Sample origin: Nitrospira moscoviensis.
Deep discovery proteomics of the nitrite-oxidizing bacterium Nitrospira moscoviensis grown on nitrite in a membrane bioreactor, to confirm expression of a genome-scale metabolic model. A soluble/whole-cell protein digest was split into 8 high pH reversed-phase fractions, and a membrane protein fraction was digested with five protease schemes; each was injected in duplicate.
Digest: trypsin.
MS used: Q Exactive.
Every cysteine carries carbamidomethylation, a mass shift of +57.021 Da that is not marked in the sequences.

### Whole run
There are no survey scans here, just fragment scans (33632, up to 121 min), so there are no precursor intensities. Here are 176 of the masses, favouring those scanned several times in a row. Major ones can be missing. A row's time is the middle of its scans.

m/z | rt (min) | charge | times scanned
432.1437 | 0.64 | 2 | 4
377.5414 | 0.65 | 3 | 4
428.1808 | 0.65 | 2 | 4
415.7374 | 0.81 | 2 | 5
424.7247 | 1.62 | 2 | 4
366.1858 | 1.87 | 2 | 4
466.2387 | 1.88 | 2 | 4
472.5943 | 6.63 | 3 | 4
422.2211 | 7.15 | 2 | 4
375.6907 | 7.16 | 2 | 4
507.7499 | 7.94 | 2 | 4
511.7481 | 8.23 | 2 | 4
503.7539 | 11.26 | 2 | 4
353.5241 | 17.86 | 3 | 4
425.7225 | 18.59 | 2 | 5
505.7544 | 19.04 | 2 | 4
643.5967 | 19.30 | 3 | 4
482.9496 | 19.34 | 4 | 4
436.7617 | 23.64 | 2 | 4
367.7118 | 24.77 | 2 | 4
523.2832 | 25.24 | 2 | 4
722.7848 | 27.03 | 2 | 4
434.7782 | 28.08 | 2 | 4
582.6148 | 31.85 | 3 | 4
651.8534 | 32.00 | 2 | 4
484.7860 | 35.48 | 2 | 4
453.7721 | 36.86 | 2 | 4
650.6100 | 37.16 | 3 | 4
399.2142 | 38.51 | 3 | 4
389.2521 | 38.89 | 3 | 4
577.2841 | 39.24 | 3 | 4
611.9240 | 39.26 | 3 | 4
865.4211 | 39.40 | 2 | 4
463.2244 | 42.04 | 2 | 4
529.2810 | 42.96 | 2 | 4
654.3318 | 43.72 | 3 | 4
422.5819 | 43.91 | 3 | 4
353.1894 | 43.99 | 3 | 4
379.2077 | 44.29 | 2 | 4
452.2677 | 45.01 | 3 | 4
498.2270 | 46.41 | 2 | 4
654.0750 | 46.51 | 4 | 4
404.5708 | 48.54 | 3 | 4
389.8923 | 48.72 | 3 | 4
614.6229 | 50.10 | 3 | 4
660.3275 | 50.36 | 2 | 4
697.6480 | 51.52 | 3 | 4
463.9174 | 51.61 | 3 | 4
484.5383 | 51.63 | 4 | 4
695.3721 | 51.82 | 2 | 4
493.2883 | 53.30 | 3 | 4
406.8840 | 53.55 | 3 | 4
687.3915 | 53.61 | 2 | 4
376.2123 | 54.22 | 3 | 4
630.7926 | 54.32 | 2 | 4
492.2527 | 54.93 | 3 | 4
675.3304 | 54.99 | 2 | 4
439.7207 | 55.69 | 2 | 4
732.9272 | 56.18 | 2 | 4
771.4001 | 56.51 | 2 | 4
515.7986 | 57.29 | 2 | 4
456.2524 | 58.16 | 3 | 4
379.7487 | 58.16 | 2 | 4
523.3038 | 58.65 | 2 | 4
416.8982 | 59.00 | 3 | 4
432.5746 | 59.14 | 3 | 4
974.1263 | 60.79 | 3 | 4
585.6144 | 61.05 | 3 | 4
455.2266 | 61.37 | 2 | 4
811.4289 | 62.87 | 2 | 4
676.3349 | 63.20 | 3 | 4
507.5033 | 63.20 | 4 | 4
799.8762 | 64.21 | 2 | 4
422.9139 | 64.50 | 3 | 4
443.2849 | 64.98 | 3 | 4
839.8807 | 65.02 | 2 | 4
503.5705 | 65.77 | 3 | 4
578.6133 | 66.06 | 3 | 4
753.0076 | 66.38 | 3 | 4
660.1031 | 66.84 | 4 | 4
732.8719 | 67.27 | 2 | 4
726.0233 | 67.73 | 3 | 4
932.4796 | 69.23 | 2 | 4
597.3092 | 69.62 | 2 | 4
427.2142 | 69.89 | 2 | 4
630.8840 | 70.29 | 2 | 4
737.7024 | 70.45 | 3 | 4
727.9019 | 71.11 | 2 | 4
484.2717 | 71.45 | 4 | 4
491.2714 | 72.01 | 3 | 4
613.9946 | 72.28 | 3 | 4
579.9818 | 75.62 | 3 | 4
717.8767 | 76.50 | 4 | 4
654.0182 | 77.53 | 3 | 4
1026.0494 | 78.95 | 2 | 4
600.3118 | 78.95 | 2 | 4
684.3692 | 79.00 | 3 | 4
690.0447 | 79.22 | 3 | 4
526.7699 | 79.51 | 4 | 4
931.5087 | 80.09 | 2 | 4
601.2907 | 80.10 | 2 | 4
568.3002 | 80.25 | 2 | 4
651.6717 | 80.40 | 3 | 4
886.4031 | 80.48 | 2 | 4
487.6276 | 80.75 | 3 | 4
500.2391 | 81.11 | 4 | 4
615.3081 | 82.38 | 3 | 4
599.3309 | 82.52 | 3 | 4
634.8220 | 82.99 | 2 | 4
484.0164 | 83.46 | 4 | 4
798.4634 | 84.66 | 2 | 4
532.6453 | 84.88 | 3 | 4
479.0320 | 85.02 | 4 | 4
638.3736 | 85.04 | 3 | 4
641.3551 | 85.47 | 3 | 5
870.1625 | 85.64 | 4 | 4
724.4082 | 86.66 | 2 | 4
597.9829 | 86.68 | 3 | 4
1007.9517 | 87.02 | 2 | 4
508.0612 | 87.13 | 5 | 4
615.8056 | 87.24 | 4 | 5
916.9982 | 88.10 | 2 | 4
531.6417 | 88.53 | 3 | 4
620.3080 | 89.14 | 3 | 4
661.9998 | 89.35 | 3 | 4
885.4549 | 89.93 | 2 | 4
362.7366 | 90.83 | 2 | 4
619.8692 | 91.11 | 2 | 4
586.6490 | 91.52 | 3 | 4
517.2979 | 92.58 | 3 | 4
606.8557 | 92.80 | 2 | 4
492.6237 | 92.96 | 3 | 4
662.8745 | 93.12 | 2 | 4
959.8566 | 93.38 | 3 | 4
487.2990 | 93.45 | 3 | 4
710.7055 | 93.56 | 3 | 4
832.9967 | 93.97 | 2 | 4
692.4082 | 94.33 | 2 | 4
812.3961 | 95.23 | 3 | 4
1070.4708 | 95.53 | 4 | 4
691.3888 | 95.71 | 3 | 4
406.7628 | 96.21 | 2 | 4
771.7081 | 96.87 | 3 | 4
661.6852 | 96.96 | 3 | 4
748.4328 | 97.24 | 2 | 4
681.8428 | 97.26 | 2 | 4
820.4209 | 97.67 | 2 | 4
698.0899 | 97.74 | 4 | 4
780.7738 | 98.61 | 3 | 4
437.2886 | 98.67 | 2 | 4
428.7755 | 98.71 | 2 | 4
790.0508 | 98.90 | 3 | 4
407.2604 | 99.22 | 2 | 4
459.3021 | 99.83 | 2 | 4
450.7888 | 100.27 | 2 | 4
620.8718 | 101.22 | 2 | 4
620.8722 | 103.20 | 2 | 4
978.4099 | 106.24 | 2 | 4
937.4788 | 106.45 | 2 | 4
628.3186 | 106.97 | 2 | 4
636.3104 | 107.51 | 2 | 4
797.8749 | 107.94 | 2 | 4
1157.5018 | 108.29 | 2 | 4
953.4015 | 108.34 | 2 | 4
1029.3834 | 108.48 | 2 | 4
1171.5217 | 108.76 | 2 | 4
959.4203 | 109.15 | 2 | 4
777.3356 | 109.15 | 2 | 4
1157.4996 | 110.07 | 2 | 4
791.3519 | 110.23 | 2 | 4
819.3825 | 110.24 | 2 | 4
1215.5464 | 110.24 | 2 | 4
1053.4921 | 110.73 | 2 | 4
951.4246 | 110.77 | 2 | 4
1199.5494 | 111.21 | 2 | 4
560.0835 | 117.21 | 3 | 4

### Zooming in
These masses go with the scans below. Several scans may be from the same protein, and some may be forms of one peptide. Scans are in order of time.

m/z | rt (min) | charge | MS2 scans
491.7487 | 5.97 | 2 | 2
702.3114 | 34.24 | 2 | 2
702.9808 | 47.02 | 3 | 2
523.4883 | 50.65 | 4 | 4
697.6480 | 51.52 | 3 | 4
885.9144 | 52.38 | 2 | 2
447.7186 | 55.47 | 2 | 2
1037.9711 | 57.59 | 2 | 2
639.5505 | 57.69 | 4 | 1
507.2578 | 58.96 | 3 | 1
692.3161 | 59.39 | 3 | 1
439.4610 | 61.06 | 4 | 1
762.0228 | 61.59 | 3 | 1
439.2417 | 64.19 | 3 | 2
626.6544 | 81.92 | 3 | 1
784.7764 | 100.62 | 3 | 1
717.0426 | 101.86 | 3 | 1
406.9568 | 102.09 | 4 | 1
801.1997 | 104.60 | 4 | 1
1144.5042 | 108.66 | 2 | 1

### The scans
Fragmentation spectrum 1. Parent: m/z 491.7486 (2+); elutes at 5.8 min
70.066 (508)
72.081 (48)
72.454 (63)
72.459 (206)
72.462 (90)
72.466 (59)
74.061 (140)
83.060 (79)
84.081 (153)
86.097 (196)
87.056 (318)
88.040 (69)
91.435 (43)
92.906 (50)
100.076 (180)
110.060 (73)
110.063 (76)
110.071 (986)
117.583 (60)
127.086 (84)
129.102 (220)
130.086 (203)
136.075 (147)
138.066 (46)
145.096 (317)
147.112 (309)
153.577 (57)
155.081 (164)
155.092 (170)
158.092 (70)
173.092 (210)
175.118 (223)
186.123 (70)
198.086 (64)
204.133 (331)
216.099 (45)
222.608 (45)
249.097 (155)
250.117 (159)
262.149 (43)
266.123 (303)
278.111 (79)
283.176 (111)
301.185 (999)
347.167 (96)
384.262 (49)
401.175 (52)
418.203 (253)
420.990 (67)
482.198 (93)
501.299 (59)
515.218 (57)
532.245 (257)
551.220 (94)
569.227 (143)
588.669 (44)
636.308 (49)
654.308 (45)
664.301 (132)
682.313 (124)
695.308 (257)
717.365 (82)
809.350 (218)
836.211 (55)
Top hit: HQTDSLPGK (0.99)
Protein: Putative Nitrite oxidoreductase, alpha subunit (NITMOv2_4538, A0A0K2GJY5)
Peak assignments:
- imm(P), 70.066
- imm(T), 74.061
- imm(K-17), 84.081
- imm(L/I), 86.097
- imm(D), 88.040
- imm(H), 110.071
- int PG-28, 127.086
- y1-18, 129.102
- y1-17, 130.086
- y1, 147.112
- int PG, 155.081
- y2-18, 186.123
- y2, 204.133
- b2-17, 249.097
- b2, 266.123
- y3-18, 283.176
- y3, 301.185
- b4, 482.198
- y5, 501.299
- b5-18, 551.220
- b5, 569.227
- b6-18, 664.301
- b6, 682.313

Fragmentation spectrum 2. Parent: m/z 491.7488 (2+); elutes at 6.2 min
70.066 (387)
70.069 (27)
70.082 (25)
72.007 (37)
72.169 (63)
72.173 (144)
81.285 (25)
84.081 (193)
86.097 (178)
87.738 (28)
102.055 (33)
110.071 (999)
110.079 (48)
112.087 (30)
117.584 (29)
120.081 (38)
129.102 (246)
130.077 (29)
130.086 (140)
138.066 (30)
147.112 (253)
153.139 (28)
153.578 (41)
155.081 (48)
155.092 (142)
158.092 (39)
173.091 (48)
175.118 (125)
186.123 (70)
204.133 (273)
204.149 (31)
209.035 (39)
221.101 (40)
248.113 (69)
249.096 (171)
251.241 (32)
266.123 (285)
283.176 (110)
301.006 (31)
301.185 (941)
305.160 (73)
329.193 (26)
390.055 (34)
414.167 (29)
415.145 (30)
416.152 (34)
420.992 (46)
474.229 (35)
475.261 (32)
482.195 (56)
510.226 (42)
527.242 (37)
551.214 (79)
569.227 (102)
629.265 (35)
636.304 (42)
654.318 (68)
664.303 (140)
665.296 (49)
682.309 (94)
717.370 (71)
The same precursor as scan 1 and at about the same time. The peaks in common include that scan's b2, b4, b5, b6, y1, y2 and y3.
Top hit: HQTDSLPGK (0.99)
Protein: Putative Nitrite oxidoreductase, alpha subunit (NITMOv2_4538, A0A0K2GJY5)
Peak assignments:
- imm(P), 70.066
- imm(K-17), 84.081
- imm(L/I), 86.097
- imm(H), 110.071
- y1-18, 129.102
- y1-17, 130.086
- y1, 147.112
- int PG, 155.081
- y2-18, 186.123
- y2, 204.133
- b2-18, 248.113
- b2-17, 249.096
- b2, 266.123
- y3-18, 283.176
- y3, 301.185
- b4, 482.195
- b5-18, 551.214
- b5, 569.227
- a6, 654.318
- b6-18, 664.303
- b6, 682.309
- y7, 717.370

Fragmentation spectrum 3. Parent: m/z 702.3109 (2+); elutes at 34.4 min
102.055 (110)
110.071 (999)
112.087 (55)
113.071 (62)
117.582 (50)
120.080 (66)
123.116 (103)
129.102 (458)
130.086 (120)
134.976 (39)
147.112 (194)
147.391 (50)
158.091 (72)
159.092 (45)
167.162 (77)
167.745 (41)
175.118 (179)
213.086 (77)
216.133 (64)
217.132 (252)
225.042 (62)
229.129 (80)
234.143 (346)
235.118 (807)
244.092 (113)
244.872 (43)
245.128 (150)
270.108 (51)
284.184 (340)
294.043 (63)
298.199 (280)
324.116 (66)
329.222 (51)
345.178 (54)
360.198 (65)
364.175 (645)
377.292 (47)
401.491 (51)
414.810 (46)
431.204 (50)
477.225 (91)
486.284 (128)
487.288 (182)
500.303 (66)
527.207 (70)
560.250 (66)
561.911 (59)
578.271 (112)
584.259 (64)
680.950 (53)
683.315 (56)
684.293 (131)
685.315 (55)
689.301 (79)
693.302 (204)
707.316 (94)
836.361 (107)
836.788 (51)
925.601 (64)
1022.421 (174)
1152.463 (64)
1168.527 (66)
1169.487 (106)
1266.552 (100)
Top hit: HPFWEETNESK (0.99)
Protein: Putative Nitrite oxidoreductase, alpha subunit (NITMOv2_4538, A0A0K2GJY5)
Peak assignments:
- imm(E), 102.055
- imm(H), 110.071
- imm(F), 120.080
- y1-18, 129.102
- y1-17, 130.086
- y1, 147.112
- imm(W), 159.092
- y2-18, 216.133
- int PF-28, 217.132
- y2, 234.143
- b2, 235.118
- int NE, 244.092
- int PF, 245.128
- y3-18, 345.178
- b3-18, 364.175
- int PFW, 431.204
- y4, 477.225
- int PFWE, 560.250
- y5, 578.271
- y6-18, 689.301
- p-18^2, 693.302
- y6, 707.316
- y7, 836.361
- b9-18, 1152.463
- y10, 1266.552

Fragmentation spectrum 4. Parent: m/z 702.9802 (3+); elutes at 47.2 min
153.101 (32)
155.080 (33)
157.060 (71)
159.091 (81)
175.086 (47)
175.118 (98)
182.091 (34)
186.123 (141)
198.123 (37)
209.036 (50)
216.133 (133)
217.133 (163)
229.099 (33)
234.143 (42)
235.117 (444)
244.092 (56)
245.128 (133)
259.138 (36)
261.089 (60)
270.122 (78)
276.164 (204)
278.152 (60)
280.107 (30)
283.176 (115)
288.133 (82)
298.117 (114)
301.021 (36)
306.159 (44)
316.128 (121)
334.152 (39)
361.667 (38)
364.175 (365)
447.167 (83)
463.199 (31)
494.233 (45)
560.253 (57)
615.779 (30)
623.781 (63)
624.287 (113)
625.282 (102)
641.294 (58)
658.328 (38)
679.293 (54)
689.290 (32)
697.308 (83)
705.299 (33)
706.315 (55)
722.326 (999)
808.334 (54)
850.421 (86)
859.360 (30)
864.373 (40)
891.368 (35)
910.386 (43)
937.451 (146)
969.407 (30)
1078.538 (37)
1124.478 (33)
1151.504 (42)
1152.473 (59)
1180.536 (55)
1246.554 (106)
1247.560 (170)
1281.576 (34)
Relative to scan 3, this peptide measures about 703.31 Da heavier. Shared peaks include that scan's b2. Shifted by that mass: scan 3's y1 to 850.421 (y6 here), y2 to 937.451 (y7 here), y4 to 1180.536 (y9 here), y5 to 1281.576 (y10 here).
Top hit: HPFWEETNESKPMW(+31.99)TR (0.90)
Protein: Putative Nitrite oxidoreductase, alpha subunit (NITMOv2_4538, A0A0K2GJY5)
Peak assignments:
- imm(W), 159.091
- y1, 175.118
- int SK-18, 198.123
- int SK, 216.133
- int PF-28, 217.133
- int PM, 229.099
- b2, 235.117
- int NE, 244.092
- int PF, 245.128
- y2-17, 259.138
- y2, 276.164
- int WE-28, 288.133
- int WE-18, 298.117
- int FW-28, 306.159
- int WE, 316.128
- int FW, 334.152
- y5^2, 361.667
- b3-18, 364.175
- int PMW(+31.99), 447.167
- y3, 494.233
- y4, 625.282
- y10^2, 641.294
- b5-18, 679.293
- int PFWEE, 689.290
- b5, 697.308
- y5-17, 705.299
- y5, 722.326
- b6-18, 808.334
- y6, 850.421
- y7, 937.451
- b9-18, 1152.473
- y9, 1180.536
- y10, 1281.576

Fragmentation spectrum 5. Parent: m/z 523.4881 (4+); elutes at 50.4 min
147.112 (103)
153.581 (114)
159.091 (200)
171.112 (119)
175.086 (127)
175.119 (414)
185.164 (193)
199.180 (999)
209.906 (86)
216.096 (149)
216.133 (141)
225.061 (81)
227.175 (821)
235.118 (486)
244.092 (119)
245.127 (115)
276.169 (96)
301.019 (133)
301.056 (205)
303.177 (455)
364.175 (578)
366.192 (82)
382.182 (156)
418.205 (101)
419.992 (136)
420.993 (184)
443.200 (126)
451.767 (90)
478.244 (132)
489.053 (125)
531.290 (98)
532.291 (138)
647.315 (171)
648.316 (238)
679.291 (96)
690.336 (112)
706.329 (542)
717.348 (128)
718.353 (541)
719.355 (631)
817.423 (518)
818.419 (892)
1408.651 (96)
Against scan 4, the neutral mass is about 16.00 Da lighter. Recurring here: scan 4's b2, y1 and y2. Shifted by that mass: that scan's y5 to 706.329.
Top hit: HPFWEETNESKPM(+15.99)WTR (0.90)
Protein: Putative Nitrite oxidoreductase, alpha subunit (NITMOv2_4538, A0A0K2GJY5)
Peak assignments:
- imm(W), 159.091
- y1, 175.119
- b2, 235.118
- y2, 276.169
- b3-18, 364.175
- b3, 382.182
- b5-18, 679.291
- y5, 706.329

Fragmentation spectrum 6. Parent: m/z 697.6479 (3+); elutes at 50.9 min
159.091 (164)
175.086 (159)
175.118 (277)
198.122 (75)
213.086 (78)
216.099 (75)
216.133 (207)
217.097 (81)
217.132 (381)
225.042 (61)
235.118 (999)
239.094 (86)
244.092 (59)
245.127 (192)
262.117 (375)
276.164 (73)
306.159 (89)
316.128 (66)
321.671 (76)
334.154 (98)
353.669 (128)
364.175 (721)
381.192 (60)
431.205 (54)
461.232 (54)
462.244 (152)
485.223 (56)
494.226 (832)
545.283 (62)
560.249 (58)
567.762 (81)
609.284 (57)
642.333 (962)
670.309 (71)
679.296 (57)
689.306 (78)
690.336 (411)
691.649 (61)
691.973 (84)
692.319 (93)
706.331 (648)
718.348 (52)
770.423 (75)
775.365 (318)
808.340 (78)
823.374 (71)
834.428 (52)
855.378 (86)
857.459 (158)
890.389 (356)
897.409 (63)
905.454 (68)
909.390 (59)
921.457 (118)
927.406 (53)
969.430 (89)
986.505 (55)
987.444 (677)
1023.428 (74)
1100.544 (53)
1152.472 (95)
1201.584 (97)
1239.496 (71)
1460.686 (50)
Same neutral mass as scan 5, in a different charge state and at about the same time. The peaks in common include scan 5's b2, y1, y2 and y5.
Top hit: HPFWEETNESKPM(+15.99)WTR (0.99)
Protein: Putative Nitrite oxidoreductase, alpha subunit (NITMOv2_4538, A0A0K2GJY5)
Peak assignments:
- imm(W), 159.091
- y1, 175.118
- b2, 235.118
- y2, 276.164
- y5-64^2, 321.671
- y5^2, 353.669
- b3-18, 364.175
- int PFW, 431.205
- y7^2, 461.232
- y3, 462.244
- y4-64, 545.283
- int PFWE, 560.249
- y4, 609.284
- y5-64, 642.333
- b5-18, 679.296
- y5-17, 689.306
- p-18^3, 691.649
- p-17^3, 691.973
- y5, 706.331
- y6-64, 770.423
- b6-18, 808.340
- y13-64^2, 823.374
- y6, 834.428
- y13^2, 855.378
- y7-64, 857.459
- b7-18, 909.390
- y7, 921.457
- y8-64, 986.505
- b8-18, 1023.428
- y9-64, 1100.544
- b9-18, 1152.472
- y10-64, 1201.584
- b10-18, 1239.496

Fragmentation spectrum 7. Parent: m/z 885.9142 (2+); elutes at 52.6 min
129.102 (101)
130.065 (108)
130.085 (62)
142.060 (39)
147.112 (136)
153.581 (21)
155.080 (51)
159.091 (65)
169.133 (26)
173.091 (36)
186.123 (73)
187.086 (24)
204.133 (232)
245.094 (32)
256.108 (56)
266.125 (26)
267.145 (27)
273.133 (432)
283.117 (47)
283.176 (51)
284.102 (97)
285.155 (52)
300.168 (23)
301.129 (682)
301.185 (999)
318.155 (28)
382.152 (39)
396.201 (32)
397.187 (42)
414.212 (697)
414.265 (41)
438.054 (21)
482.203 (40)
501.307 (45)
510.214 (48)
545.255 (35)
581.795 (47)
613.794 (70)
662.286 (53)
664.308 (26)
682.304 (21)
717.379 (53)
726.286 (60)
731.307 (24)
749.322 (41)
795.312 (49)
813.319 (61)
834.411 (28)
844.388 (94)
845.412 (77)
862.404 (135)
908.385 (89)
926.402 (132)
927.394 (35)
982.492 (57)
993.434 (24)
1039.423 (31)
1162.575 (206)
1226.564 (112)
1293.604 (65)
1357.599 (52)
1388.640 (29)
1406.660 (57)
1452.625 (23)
Compared with scan 2, this peptide measures about 788.33 Da heavier. Recurring here: that scan's y1, y2, y3 and y7.
Top hit: NWLMPM(+15.99)HQTDSLPGK (0.99)
Protein: Putative Nitrite oxidoreductase, alpha subunit (NITMOv2_4538, A0A0K2GJY5)
Peak assignments:
- y1-18, 129.102
- y1-17, 130.085
- y1, 147.112
- int PG, 155.080
- imm(W), 159.091
- y2-18, 186.123
- y2, 204.133
- int PM(+15.99), 245.094
- int HQ, 266.125
- a2, 273.133
- b2-18, 283.117
- y3-18, 283.176
- b2-17, 284.102
- int WL, 300.168
- b2, 301.129
- y3, 301.185
- int PM(+15.99)H, 382.152
- b3-18, 396.201
- b3-17, 397.187
- b3, 414.212
- y4, 414.265
- y5, 501.307
- int PM(+15.99)HQ, 510.214
- b4, 545.255
- y11-64^2, 581.795
- y11^2, 613.794
- y7, 717.379
- int PM(+15.99)HQTD, 726.286
- b7-64, 862.404
- b7-18, 908.385
- b7, 926.402
- y9, 982.492
- y11-64, 1162.575
- y11, 1226.564
- y12, 1357.599
- b12-18, 1452.625

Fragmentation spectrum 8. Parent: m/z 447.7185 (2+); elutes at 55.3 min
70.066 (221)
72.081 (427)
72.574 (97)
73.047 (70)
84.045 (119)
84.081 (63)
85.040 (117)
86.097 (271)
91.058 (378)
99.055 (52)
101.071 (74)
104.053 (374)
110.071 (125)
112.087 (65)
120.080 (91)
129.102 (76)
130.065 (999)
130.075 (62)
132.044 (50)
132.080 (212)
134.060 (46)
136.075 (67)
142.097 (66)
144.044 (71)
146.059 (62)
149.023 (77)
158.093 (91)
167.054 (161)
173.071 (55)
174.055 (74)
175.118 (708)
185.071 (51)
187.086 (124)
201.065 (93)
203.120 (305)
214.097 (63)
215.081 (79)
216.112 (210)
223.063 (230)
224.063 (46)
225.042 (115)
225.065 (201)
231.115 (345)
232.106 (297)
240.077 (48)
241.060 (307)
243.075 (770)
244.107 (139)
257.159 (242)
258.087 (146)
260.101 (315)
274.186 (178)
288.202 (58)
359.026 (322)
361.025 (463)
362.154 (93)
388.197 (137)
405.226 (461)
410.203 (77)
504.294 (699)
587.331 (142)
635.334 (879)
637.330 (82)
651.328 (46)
Top hit: GWM(+15.99)VMVR (0.95)
Protein: Putative Nitrite oxidoreductase, alpha subunit (NITMOv2_4538, A0A0K2GJY5)
Peak assignments:
- imm(V), 72.081
- imm(M), 104.053
- imm(R-17), 112.087
- y1-17, 158.093
- y1, 175.118
- a2, 216.112
- b2, 244.107
- y2-17, 257.159
- y2, 274.186
- y3-17, 388.197
- y3, 405.226
- y4, 504.294
- y5-64, 587.331
- y5, 651.328

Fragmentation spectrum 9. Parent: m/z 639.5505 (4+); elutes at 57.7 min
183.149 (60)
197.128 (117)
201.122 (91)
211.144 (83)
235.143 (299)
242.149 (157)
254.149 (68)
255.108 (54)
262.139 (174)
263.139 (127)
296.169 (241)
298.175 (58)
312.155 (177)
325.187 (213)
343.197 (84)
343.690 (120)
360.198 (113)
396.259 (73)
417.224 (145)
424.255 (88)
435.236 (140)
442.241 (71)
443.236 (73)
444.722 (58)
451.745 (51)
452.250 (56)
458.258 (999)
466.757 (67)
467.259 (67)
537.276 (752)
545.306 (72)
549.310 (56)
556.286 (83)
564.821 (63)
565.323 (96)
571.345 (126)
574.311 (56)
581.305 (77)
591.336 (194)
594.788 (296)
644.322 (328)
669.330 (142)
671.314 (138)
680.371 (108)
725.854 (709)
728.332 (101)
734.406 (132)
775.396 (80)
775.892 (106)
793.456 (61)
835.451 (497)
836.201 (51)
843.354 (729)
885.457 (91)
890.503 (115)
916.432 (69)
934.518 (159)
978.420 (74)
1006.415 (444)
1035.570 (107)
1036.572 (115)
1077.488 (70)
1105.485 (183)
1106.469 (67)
Top hit: DRGINDGDYVYVDGNPVDRPYR (0.99)
Protein: Putative Nitrite oxidoreductase, alpha subunit (NITMOv2_4538, A0A0K2GJY5)
Peak assignments:
- int PV, 197.128
- int YV-28, 235.143
- b2-17, 255.108
- int YV, 263.139
- y4^2, 296.169
- int PVD, 312.155
- y3-18, 417.224
- y3, 435.236
- b4, 442.241
- y7-17^2, 443.236
- y7^2, 451.745
- y7^2 isotope, 452.250
- y9^2, 537.276
- b5, 556.286
- y4-17, 574.311
- y4, 591.336
- y10^2, 594.788
- y11^2, 644.322
- b6, 671.314
- y12^2, 725.854
- b7, 728.332
- y13^2, 775.396
- y13^2 isotope, 775.892
- b8, 843.354
- y7-17, 885.457
- a9, 978.420
- b9, 1006.415
- a10, 1077.488
- b10, 1105.485

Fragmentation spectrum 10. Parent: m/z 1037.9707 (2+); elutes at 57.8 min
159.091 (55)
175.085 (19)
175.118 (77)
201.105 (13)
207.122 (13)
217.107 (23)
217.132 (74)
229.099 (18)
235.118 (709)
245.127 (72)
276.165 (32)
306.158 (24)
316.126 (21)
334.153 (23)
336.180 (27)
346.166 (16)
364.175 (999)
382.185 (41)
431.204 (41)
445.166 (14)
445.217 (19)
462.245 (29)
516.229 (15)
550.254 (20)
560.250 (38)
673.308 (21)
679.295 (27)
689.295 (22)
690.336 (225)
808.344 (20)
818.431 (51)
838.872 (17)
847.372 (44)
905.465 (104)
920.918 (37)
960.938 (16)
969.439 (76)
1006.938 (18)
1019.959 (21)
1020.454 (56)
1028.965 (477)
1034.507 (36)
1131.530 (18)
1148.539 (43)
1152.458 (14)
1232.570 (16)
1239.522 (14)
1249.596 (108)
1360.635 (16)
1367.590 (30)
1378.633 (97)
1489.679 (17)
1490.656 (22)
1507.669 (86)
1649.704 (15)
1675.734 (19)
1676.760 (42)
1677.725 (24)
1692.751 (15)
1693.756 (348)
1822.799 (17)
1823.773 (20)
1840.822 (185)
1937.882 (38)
Compared with scan 6, the neutral mass is about 16.00 Da lighter. Recurring here: scan 6's b2, y1, y2 and y3. Moved by the same mass, divided by the ion's charge: scan 6's y5 to 690.336, y6 to 818.431, y7 to 905.465, y13^2 to 847.372.
Top hit: HPFWEETNESKPMWTR (0.99)
Protein: Putative Nitrite oxidoreductase, alpha subunit (NITMOv2_4538, A0A0K2GJY5)
Peak assignments:
- imm(W), 159.091
- y1, 175.118
- int PM-28, 201.105
- a2, 207.122
- b2-18, 217.107
- int PF-28, 217.132
- int PM, 229.099
- b2, 235.118
- int PF, 245.127
- y2, 276.165
- int FW-28, 306.158
- int WE, 316.126
- int FW, 334.153
- b3-18, 364.175
- b3, 382.185
- int PFW, 431.204
- y3-17, 445.217
- y3, 462.245
- b4-18, 550.254
- int PFWE, 560.250
- y5-17, 673.308
- b5-18, 679.295
- y5, 690.336
- b6-18, 808.344
- y6, 818.431
- y13-17^2, 838.872
- y13^2, 847.372
- y7, 905.465
- y14^2, 920.918
- y15-17^2, 960.938
- y15^2, 969.439
- p-18^2, 1028.965
- y8, 1034.507
- y9-17, 1131.530
- y9, 1148.539
- b9-18, 1152.458
- y10-17, 1232.570
- y10, 1249.596
- y11-18, 1360.635
- b11-18, 1367.590
- y11, 1378.633
- y12-18, 1489.679
- y12-17, 1490.656
- y12, 1507.669
- y13-18, 1675.734
- y13, 1693.756
- y14-18, 1822.799
- y14-17, 1823.773
- y14, 1840.822
- y15, 1937.882

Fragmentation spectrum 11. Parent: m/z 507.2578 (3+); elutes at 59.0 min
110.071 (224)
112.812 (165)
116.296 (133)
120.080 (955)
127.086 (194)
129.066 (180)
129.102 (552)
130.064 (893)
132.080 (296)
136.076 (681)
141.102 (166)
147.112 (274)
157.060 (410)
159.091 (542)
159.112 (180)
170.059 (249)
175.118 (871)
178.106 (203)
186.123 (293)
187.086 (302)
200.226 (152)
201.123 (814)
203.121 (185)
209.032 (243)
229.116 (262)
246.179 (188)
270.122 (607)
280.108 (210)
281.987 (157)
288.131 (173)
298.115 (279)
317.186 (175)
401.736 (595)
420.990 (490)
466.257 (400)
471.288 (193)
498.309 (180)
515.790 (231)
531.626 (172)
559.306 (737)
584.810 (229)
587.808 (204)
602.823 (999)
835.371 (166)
Top hit: EWSSVEWTAIRR (0.99)
Protein: ABC transporter domain-containing protein (NITMOv2_0966, A0A0K2G8W3)
Peak assignments:
- imm(W), 159.091
- y1, 175.118
- a2, 288.131
- b2-18, 298.115
- y6^2, 401.736
- y7^2, 466.257
- y4-17, 498.309
- y8^2, 515.790
- y9^2, 559.306
- y10^2, 602.823

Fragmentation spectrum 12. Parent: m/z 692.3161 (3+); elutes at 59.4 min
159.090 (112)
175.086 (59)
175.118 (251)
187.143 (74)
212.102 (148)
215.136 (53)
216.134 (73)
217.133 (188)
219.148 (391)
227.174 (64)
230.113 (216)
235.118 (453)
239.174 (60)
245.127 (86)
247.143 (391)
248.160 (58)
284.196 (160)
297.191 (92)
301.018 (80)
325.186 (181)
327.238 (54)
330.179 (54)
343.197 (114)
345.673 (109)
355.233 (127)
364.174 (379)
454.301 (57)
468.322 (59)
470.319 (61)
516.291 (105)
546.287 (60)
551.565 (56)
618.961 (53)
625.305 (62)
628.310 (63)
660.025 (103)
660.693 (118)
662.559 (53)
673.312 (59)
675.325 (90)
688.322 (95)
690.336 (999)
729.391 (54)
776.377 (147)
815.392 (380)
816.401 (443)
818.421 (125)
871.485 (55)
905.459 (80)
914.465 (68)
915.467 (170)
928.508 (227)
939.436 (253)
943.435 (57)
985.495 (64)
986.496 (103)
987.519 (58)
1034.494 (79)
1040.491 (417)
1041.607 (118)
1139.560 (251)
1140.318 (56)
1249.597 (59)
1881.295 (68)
Same neutral mass as scan 10, in a different charge state, but 2 min later. The peaks in common include scan 10's b2, y1, y5, y6, y7, y8 and y10.
Top hit: HPFWEETNESKPMWTR (0.90)
Protein: Putative Nitrite oxidoreductase, alpha subunit (NITMOv2_4538, A0A0K2GJY5)
Peak assignments:
- imm(W), 159.090
- y1, 175.118
- b2, 235.118
- y5^2, 345.673
- b3-18, 364.174
- y10^2, 625.305
- y5-17, 673.312
- y5, 690.336
- y6, 818.421
- y7, 905.459
- y8, 1034.494
- y10, 1249.597

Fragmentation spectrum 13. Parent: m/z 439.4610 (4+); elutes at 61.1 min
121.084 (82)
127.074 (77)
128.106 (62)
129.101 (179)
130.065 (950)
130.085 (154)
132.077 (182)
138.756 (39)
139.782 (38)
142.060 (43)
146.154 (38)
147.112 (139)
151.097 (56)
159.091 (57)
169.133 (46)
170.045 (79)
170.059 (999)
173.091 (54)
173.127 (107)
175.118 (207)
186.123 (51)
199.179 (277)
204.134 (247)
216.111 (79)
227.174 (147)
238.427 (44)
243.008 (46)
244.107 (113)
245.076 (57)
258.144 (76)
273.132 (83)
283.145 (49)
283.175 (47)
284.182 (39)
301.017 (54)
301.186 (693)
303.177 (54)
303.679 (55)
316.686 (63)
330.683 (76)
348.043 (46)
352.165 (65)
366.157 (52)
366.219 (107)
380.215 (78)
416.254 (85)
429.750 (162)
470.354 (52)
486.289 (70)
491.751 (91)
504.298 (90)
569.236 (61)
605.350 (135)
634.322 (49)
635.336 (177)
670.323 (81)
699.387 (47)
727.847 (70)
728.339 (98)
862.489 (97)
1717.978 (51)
Relative to scan 7, this peptide measures about 16.00 Da lighter. Shared peaks include that scan's y1, y2 and y3.
Top hit: NWLMPMHQTDSLPGK (0.90)
Protein: Putative Nitrite oxidoreductase, alpha subunit (NITMOv2_4538, A0A0K2GJY5)
Peak assignments:
- y1-18, 129.101
- y1-17, 130.085
- y1, 147.112
- y3^2, 151.097
- imm(W), 159.091
- y2-18, 186.123
- y2, 204.134
- a2, 273.132
- y3-18, 283.175
- y3, 301.186
- int PMH, 366.157
- y9^2, 491.751

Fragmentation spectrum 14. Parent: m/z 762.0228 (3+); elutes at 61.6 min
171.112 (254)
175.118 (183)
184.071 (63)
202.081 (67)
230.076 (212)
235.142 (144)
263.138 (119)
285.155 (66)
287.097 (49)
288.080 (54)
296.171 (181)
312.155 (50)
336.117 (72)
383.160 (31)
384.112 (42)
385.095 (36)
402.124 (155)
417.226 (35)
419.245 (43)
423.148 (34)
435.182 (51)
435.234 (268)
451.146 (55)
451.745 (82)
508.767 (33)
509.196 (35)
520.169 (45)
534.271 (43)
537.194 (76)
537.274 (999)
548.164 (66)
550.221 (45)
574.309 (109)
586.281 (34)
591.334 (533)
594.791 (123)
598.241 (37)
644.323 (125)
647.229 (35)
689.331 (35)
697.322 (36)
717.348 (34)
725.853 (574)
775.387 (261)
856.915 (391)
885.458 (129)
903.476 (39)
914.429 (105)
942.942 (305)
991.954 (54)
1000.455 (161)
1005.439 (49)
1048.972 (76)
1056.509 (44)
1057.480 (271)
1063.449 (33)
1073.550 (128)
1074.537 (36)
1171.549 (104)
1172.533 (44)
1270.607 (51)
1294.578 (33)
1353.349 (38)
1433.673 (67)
Relative to scan 9, this peptide measures about 271.13 Da lighter. Recurring here: scan 9's y4, y4^2, y7^2, y9^2, y10^2, y11^2, y12^2 and y13^2. Moved by the same mass: scan 9's b4 to 171.112 (b2 here), b5 to 285.155 (b3 here).
Top hit: GINDGDYVYVDGNPVDRPYR (0.99)
Protein: Putative Nitrite oxidoreductase, alpha subunit (NITMOv2_4538, A0A0K2GJY5)
Peak assignments:
- b2, 171.112
- y1, 175.118
- int ND-28, 202.081
- int ND, 230.076
- int YV-28, 235.142
- int YV, 263.138
- b3, 285.155
- int NDG, 287.097
- int DGD, 288.080
- y4^2, 296.171
- int PVD, 312.155
- int GDY, 336.117
- b4-17, 383.160
- int NDGD, 402.124
- int GDYV, 435.182
- y3, 435.234
- int DGDY, 451.146
- y7^2, 451.745
- y8^2, 508.767
- y9^2, 537.274
- y4-17, 574.309
- y10-17^2, 586.281
- y4, 591.334
- y10^2, 594.791
- y11^2, 644.323
- y5-17, 689.331
- y12-17^2, 717.348
- y12^2, 725.853
- y13^2, 775.387
- y14^2, 856.915
- y7-17, 885.458
- y15^2, 914.429
- y16^2, 942.942
- y17-17^2, 991.954
- y17^2, 1000.455
- y18-17^2, 1048.972
- y9-17, 1056.509
- y18^2, 1057.480
- y9, 1073.550
- y10-17, 1171.549
- y11-17, 1270.607
- y12-17, 1433.673

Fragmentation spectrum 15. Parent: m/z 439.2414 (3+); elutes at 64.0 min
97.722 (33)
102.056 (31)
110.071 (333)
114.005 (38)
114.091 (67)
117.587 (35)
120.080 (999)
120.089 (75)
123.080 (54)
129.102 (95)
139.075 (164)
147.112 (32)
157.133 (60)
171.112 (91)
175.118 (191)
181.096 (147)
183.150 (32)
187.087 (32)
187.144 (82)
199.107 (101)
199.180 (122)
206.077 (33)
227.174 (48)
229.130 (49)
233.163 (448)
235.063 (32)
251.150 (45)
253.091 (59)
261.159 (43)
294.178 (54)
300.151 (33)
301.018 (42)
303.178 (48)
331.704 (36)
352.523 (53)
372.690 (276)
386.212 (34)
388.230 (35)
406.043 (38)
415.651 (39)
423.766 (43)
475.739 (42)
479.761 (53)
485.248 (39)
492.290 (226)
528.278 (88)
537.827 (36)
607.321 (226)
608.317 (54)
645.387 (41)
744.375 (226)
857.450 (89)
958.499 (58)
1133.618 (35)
Top hit: FIPTLHDFVAR (0.99)
Protein: Putative Amidohydrolase (NITMOv2_1071, A0A0K2GA91)
Peak assignments:
- imm(H), 110.071
- imm(F), 120.080
- int VA, 171.112
- y1, 175.118
- int PT-18, 181.096
- int PT, 199.107
- y2-17, 229.130
- a2, 233.163
- int LH, 251.150
- int HD, 253.091
- b2, 261.159
- y9^3, 352.523
- y6^2, 372.690
- y8^2, 479.761
- y4, 492.290
- y9^2, 528.278
- y5, 607.321
- y6, 744.375
- y7, 857.450
- y8, 958.499

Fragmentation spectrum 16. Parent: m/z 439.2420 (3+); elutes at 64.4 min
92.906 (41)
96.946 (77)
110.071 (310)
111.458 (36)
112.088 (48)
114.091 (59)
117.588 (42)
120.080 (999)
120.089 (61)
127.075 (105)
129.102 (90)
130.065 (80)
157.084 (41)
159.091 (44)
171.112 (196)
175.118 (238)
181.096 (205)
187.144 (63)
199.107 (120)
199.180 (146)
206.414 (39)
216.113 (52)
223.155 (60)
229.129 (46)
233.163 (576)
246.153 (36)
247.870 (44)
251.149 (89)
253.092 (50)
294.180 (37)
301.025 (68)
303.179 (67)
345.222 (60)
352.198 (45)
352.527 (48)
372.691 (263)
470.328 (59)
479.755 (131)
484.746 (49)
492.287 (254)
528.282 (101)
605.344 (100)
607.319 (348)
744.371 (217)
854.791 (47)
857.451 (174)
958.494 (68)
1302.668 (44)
The same precursor as scan 15 and at about the same time. The peaks in common include scan 15's y4, y5, y6, y6^2, y7, y8, y8^2 and y9^2.
Top hit: FIPTLHDFVAR (0.99)
Protein: Putative Amidohydrolase (NITMOv2_1071, A0A0K2GA91)
Peak assignments:
- imm(H), 110.071
- imm(R-17), 112.088
- imm(F), 120.080
- int VA, 171.112
- y1, 175.118
- int PT-18, 181.096
- int PT, 199.107
- int LH-28, 223.155
- y2-17, 229.129
- a2, 233.163
- y2, 246.153
- int LH, 251.149
- int HD, 253.092
- y3, 345.222
- int TLH, 352.198
- y6^2, 372.691
- y8^2, 479.755
- y4, 492.287
- y9^2, 528.282
- y5, 607.319
- y6, 744.371
- y7, 857.451
- y8, 958.494

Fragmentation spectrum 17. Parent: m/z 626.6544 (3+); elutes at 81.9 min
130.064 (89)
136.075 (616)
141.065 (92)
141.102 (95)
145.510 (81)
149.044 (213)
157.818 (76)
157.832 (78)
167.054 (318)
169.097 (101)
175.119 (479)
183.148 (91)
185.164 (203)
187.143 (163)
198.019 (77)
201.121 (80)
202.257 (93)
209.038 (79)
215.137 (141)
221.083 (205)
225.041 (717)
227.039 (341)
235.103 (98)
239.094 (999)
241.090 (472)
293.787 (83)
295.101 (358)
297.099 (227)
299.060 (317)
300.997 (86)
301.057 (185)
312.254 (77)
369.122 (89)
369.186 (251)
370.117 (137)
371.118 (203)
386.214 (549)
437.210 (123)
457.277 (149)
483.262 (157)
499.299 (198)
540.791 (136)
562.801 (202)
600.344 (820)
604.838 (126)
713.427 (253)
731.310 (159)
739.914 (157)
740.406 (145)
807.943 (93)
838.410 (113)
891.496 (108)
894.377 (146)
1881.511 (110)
Top hit: YPHFYADISALTLPNR (0.90)
Protein: Putative Amidohydrolase (NITMOv2_1071, A0A0K2GA91)
Peak assignments:
- imm(Y), 136.075
- y1, 175.119
- y3-17, 369.186
- y3, 386.214
- y4, 499.299
- y5, 600.344
- y6, 713.427
- int PHFYAD, 731.310
- b7, 894.377

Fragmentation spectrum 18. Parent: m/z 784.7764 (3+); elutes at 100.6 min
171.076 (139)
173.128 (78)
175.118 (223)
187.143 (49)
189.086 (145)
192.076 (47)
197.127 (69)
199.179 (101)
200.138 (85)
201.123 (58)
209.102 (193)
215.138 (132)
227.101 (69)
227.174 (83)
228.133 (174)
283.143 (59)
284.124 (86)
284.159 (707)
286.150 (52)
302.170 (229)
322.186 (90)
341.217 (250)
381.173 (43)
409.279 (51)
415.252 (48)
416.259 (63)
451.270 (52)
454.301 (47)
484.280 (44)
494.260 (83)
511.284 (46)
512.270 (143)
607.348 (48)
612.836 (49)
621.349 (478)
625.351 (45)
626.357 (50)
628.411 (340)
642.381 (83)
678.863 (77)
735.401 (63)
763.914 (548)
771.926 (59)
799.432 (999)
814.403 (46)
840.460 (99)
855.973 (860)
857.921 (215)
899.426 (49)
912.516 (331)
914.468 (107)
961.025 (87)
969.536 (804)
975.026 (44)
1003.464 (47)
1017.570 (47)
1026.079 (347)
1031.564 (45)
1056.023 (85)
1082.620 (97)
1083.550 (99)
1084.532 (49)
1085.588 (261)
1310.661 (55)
Top hit: STLLNLIAGLDRPTSGDIVLAGR (0.99)
Protein: ABC transporter domain-containing protein (NITMOv2_0966, A0A0K2G8W3)
Peak assignments:
- b2-18, 171.076
- y1, 175.118
- int TL-28, 187.143
- b2, 189.086
- int TL-18, 197.127
- int LL-28, 199.179
- int LN-28, 200.138
- int TL, 215.138
- int LL, 227.174
- int LN, 228.133
- b3-18, 284.159
- y3-17, 286.150
- b3, 302.170
- int LLN, 341.217
- b4, 415.252
- y4, 416.259
- int LLNL, 454.301
- b5-18, 511.284
- b5-17, 512.270
- y12-17^2, 612.836
- y12^2, 621.349
- b6-17, 625.351
- y6, 628.411
- b6, 642.381
- y13^2, 678.863
- y14^2, 735.401
- y15^2, 763.914
- y16^2, 799.432
- y17^2, 855.973
- y18^2, 912.516
- y19-17^2, 961.025
- y19^2, 969.536
- y20-17^2, 1017.570
- y20^2, 1026.079
- y21^2, 1082.620
- y11, 1085.588

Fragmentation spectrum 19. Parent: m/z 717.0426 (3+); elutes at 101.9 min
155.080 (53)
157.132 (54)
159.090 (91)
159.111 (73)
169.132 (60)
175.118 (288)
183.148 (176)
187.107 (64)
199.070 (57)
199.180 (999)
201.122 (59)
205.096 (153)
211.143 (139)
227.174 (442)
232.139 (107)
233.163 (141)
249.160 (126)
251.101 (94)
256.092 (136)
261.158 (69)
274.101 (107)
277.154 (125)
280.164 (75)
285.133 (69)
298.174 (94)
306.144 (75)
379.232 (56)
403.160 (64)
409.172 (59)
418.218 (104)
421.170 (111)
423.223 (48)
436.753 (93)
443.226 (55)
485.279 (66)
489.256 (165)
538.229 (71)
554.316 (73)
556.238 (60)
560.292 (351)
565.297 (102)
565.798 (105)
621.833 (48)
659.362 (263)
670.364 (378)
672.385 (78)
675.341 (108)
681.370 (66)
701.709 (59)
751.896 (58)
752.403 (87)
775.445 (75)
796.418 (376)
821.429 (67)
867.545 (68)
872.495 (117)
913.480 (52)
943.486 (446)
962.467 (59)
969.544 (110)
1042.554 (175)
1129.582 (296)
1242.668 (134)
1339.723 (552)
Top hit: LLFGTDYPLSVFHVAAWGR (0.99)
Protein: Putative Amidohydrolase (NITMOv2_1071, A0A0K2GA91)
Peak assignments:
- imm(W), 159.090
- int SV-28, 159.111
- y1, 175.118
- int PL-28, 183.148
- int SV, 187.107
- a2, 199.180
- int LS, 201.122
- int FG, 205.096
- int PL, 211.143
- b2, 227.174
- y2, 232.139
- int LF-28, 233.163
- int GTD-18, 256.092
- int LF, 261.158
- int GTD, 274.101
- int PLS-18, 280.164
- int FH, 285.133
- int PLS, 298.174
- int FGT, 306.144
- y3, 418.218
- int FGTD, 421.170
- y4, 489.256
- y5, 560.292
- y10^2, 565.297
- y10^2 isotope, 565.798
- y11^2, 621.833
- y6, 659.362
- y12^2, 670.364
- int PLSVFH, 681.370
- y13^2, 751.896
- y13^2 isotope, 752.403
- y7, 796.418
- y8, 943.486
- y9, 1042.554
- y10, 1129.582
- y11, 1242.668
- y12, 1339.723

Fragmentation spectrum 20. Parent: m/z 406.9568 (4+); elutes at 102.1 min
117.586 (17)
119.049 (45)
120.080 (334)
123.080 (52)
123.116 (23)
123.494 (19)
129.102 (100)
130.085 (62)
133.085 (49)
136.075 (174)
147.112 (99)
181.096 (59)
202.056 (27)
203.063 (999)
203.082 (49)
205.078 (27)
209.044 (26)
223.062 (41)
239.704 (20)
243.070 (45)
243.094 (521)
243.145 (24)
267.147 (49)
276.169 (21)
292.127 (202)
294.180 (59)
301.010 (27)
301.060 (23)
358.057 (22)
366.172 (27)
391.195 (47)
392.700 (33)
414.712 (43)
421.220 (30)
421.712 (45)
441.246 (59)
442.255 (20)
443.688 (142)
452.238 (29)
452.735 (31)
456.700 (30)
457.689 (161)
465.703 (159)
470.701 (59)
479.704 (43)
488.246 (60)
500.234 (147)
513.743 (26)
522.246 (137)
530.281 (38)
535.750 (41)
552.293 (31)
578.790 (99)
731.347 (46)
Top hit: MALVSGPQGTELHER (0.35); or another sequence or form (0.65)
Protein: Release factor glutamine methyltransferase (prmC, A0A0K2G9H8), if the peptide is right
Peak assignments:
- b2, 203.082
- y6^2, 392.700
- y7^2, 421.220

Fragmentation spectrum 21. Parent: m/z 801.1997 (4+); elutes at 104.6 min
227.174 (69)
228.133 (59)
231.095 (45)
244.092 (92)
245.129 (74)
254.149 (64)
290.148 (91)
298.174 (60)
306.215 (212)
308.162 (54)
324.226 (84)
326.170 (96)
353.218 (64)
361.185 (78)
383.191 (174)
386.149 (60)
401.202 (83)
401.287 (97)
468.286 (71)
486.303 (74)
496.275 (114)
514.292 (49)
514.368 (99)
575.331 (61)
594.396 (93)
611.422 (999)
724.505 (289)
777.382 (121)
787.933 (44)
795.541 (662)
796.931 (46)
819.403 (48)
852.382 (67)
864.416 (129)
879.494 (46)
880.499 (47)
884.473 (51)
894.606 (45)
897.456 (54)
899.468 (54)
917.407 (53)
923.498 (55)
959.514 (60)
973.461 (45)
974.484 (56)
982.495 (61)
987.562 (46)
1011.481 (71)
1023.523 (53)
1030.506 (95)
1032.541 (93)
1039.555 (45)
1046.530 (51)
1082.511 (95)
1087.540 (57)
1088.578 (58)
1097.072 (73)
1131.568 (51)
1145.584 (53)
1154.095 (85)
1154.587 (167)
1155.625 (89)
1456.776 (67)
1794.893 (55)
Top hit: ETIGIVFQAFHLVHGLTAEENVALPLLLR selected as M+1 (0.90)
Protein: ABC transporter domain-containing protein (NITMOv2_0966, A0A0K2G8W3)
Peak assignments:
- int LL, 227.174
- b2, 231.095
- int EN, 244.092
- y5^2, 306.215
- int LPL, 324.226
- b3-18, 326.170
- b4-18, 383.191
- b4, 401.202
- y3, 401.287
- b5-18, 496.275
- b5, 514.292
- y4, 514.368
- y5-17, 594.396
- y5, 611.422
- y6, 724.505
- b14-18^2, 787.933
- y7, 795.541
- b14^2, 796.931
- y8, 894.606
- b17-18^2, 923.498
- b9, 959.514
- b19^2, 1032.541
- b10-18, 1088.578
- b20^2, 1097.072
- b21-17^2, 1145.584
- b21^2, 1154.095
- b21^2 isotope, 1154.587

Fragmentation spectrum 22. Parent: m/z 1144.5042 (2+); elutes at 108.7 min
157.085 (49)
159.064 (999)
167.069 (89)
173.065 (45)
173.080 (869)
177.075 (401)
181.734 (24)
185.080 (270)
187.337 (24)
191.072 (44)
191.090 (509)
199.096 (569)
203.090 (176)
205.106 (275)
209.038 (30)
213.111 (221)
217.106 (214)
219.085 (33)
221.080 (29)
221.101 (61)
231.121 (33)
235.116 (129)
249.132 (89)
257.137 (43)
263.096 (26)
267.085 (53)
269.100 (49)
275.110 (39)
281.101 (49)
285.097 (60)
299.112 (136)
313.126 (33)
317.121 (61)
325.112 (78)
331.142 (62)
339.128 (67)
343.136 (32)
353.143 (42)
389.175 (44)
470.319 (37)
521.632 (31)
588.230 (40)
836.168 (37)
Top hit: no peptide assigned

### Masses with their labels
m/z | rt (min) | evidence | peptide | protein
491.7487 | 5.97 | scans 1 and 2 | HQTDSLPGK | Putative Nitrite oxidoreductase, alpha subunit (A0A0K2GJY5)
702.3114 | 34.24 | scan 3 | HPFWEETNESK | Putative Nitrite oxidoreductase, alpha subunit (A0A0K2GJY5)
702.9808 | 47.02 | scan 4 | HPFWEETNESKPMW(+31.99)TR | Putative Nitrite oxidoreductase, alpha subunit (A0A0K2GJY5)
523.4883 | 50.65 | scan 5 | HPFWEETNESKPM(+15.99)WTR | Putative Nitrite oxidoreductase, alpha subunit (A0A0K2GJY5)
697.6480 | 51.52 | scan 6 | HPFWEETNESKPM(+15.99)WTR | Putative Nitrite oxidoreductase, alpha subunit (A0A0K2GJY5)
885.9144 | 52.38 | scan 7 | NWLMPM(+15.99)HQTDSLPGK | Putative Nitrite oxidoreductase, alpha subunit (A0A0K2GJY5)
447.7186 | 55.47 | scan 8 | GWM(+15.99)VMVR | Putative Nitrite oxidoreductase, alpha subunit (A0A0K2GJY5)
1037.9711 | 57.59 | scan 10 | HPFWEETNESKPMWTR | Putative Nitrite oxidoreductase, alpha subunit (A0A0K2GJY5)
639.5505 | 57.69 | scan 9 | DRGINDGDYVYVDGNPVDRPYR | Putative Nitrite oxidoreductase, alpha subunit (A0A0K2GJY5)
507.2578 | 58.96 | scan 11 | EWSSVEWTAIRR | ABC transporter domain-containing protein (A0A0K2G8W3)
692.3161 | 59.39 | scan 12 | HPFWEETNESKPMWTR | Putative Nitrite oxidoreductase, alpha subunit (A0A0K2GJY5)
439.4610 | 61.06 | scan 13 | NWLMPMHQTDSLPGK | Putative Nitrite oxidoreductase, alpha subunit (A0A0K2GJY5)
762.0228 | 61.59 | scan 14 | GINDGDYVYVDGNPVDRPYR | Putative Nitrite oxidoreductase, alpha subunit (A0A0K2GJY5)
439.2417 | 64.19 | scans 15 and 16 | FIPTLHDFVAR | Putative Amidohydrolase (A0A0K2GA91)
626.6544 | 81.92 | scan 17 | YPHFYADISALTLPNR | Putative Amidohydrolase (A0A0K2GA91)
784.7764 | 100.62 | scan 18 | STLLNLIAGLDRPTSGDIVLAGR | ABC transporter domain-containing protein (A0A0K2G8W3)
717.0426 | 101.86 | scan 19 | LLFGTDYPLSVFHVAAWGR | Putative Amidohydrolase (A0A0K2GA91)
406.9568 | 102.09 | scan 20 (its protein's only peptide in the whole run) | MALVSGPQGTELHER (only a guess) | prmC, if the peptide is right (rests on one peptide)
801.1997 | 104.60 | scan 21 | ETIGIVFQAFHLVHGLTAEENVALPLLLR selected as M+1 | ABC transporter domain-containing protein (A0A0K2G8W3)
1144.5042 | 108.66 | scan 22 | unlabelled | -

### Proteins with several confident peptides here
- Scans 1, 2, 3, 4, 5, 6, 7, 8, 9, 10, 12, 13 and 14: 7 peptides of Putative Nitrite oxidoreductase, alpha subunit (NITMOv2_4538, A0A0K2GJY5). These scans cover residues 794-800, 805-820, 962-983 and 1059-1073 of its 1145 residues.
- Scans 11, 18 and 21: 3 peptides of ABC transporter domain-containing protein (NITMOv2_0966, A0A0K2G8W3). These scans cover residues 45-67 and 71-111 of its 232 residues.
- Scans 15, 16, 17 and 19: 3 peptides of Putative Amidohydrolase (NITMOv2_1071, A0A0K2GA91). These scans cover residues 222-248 and 265-283 of its 323 residues.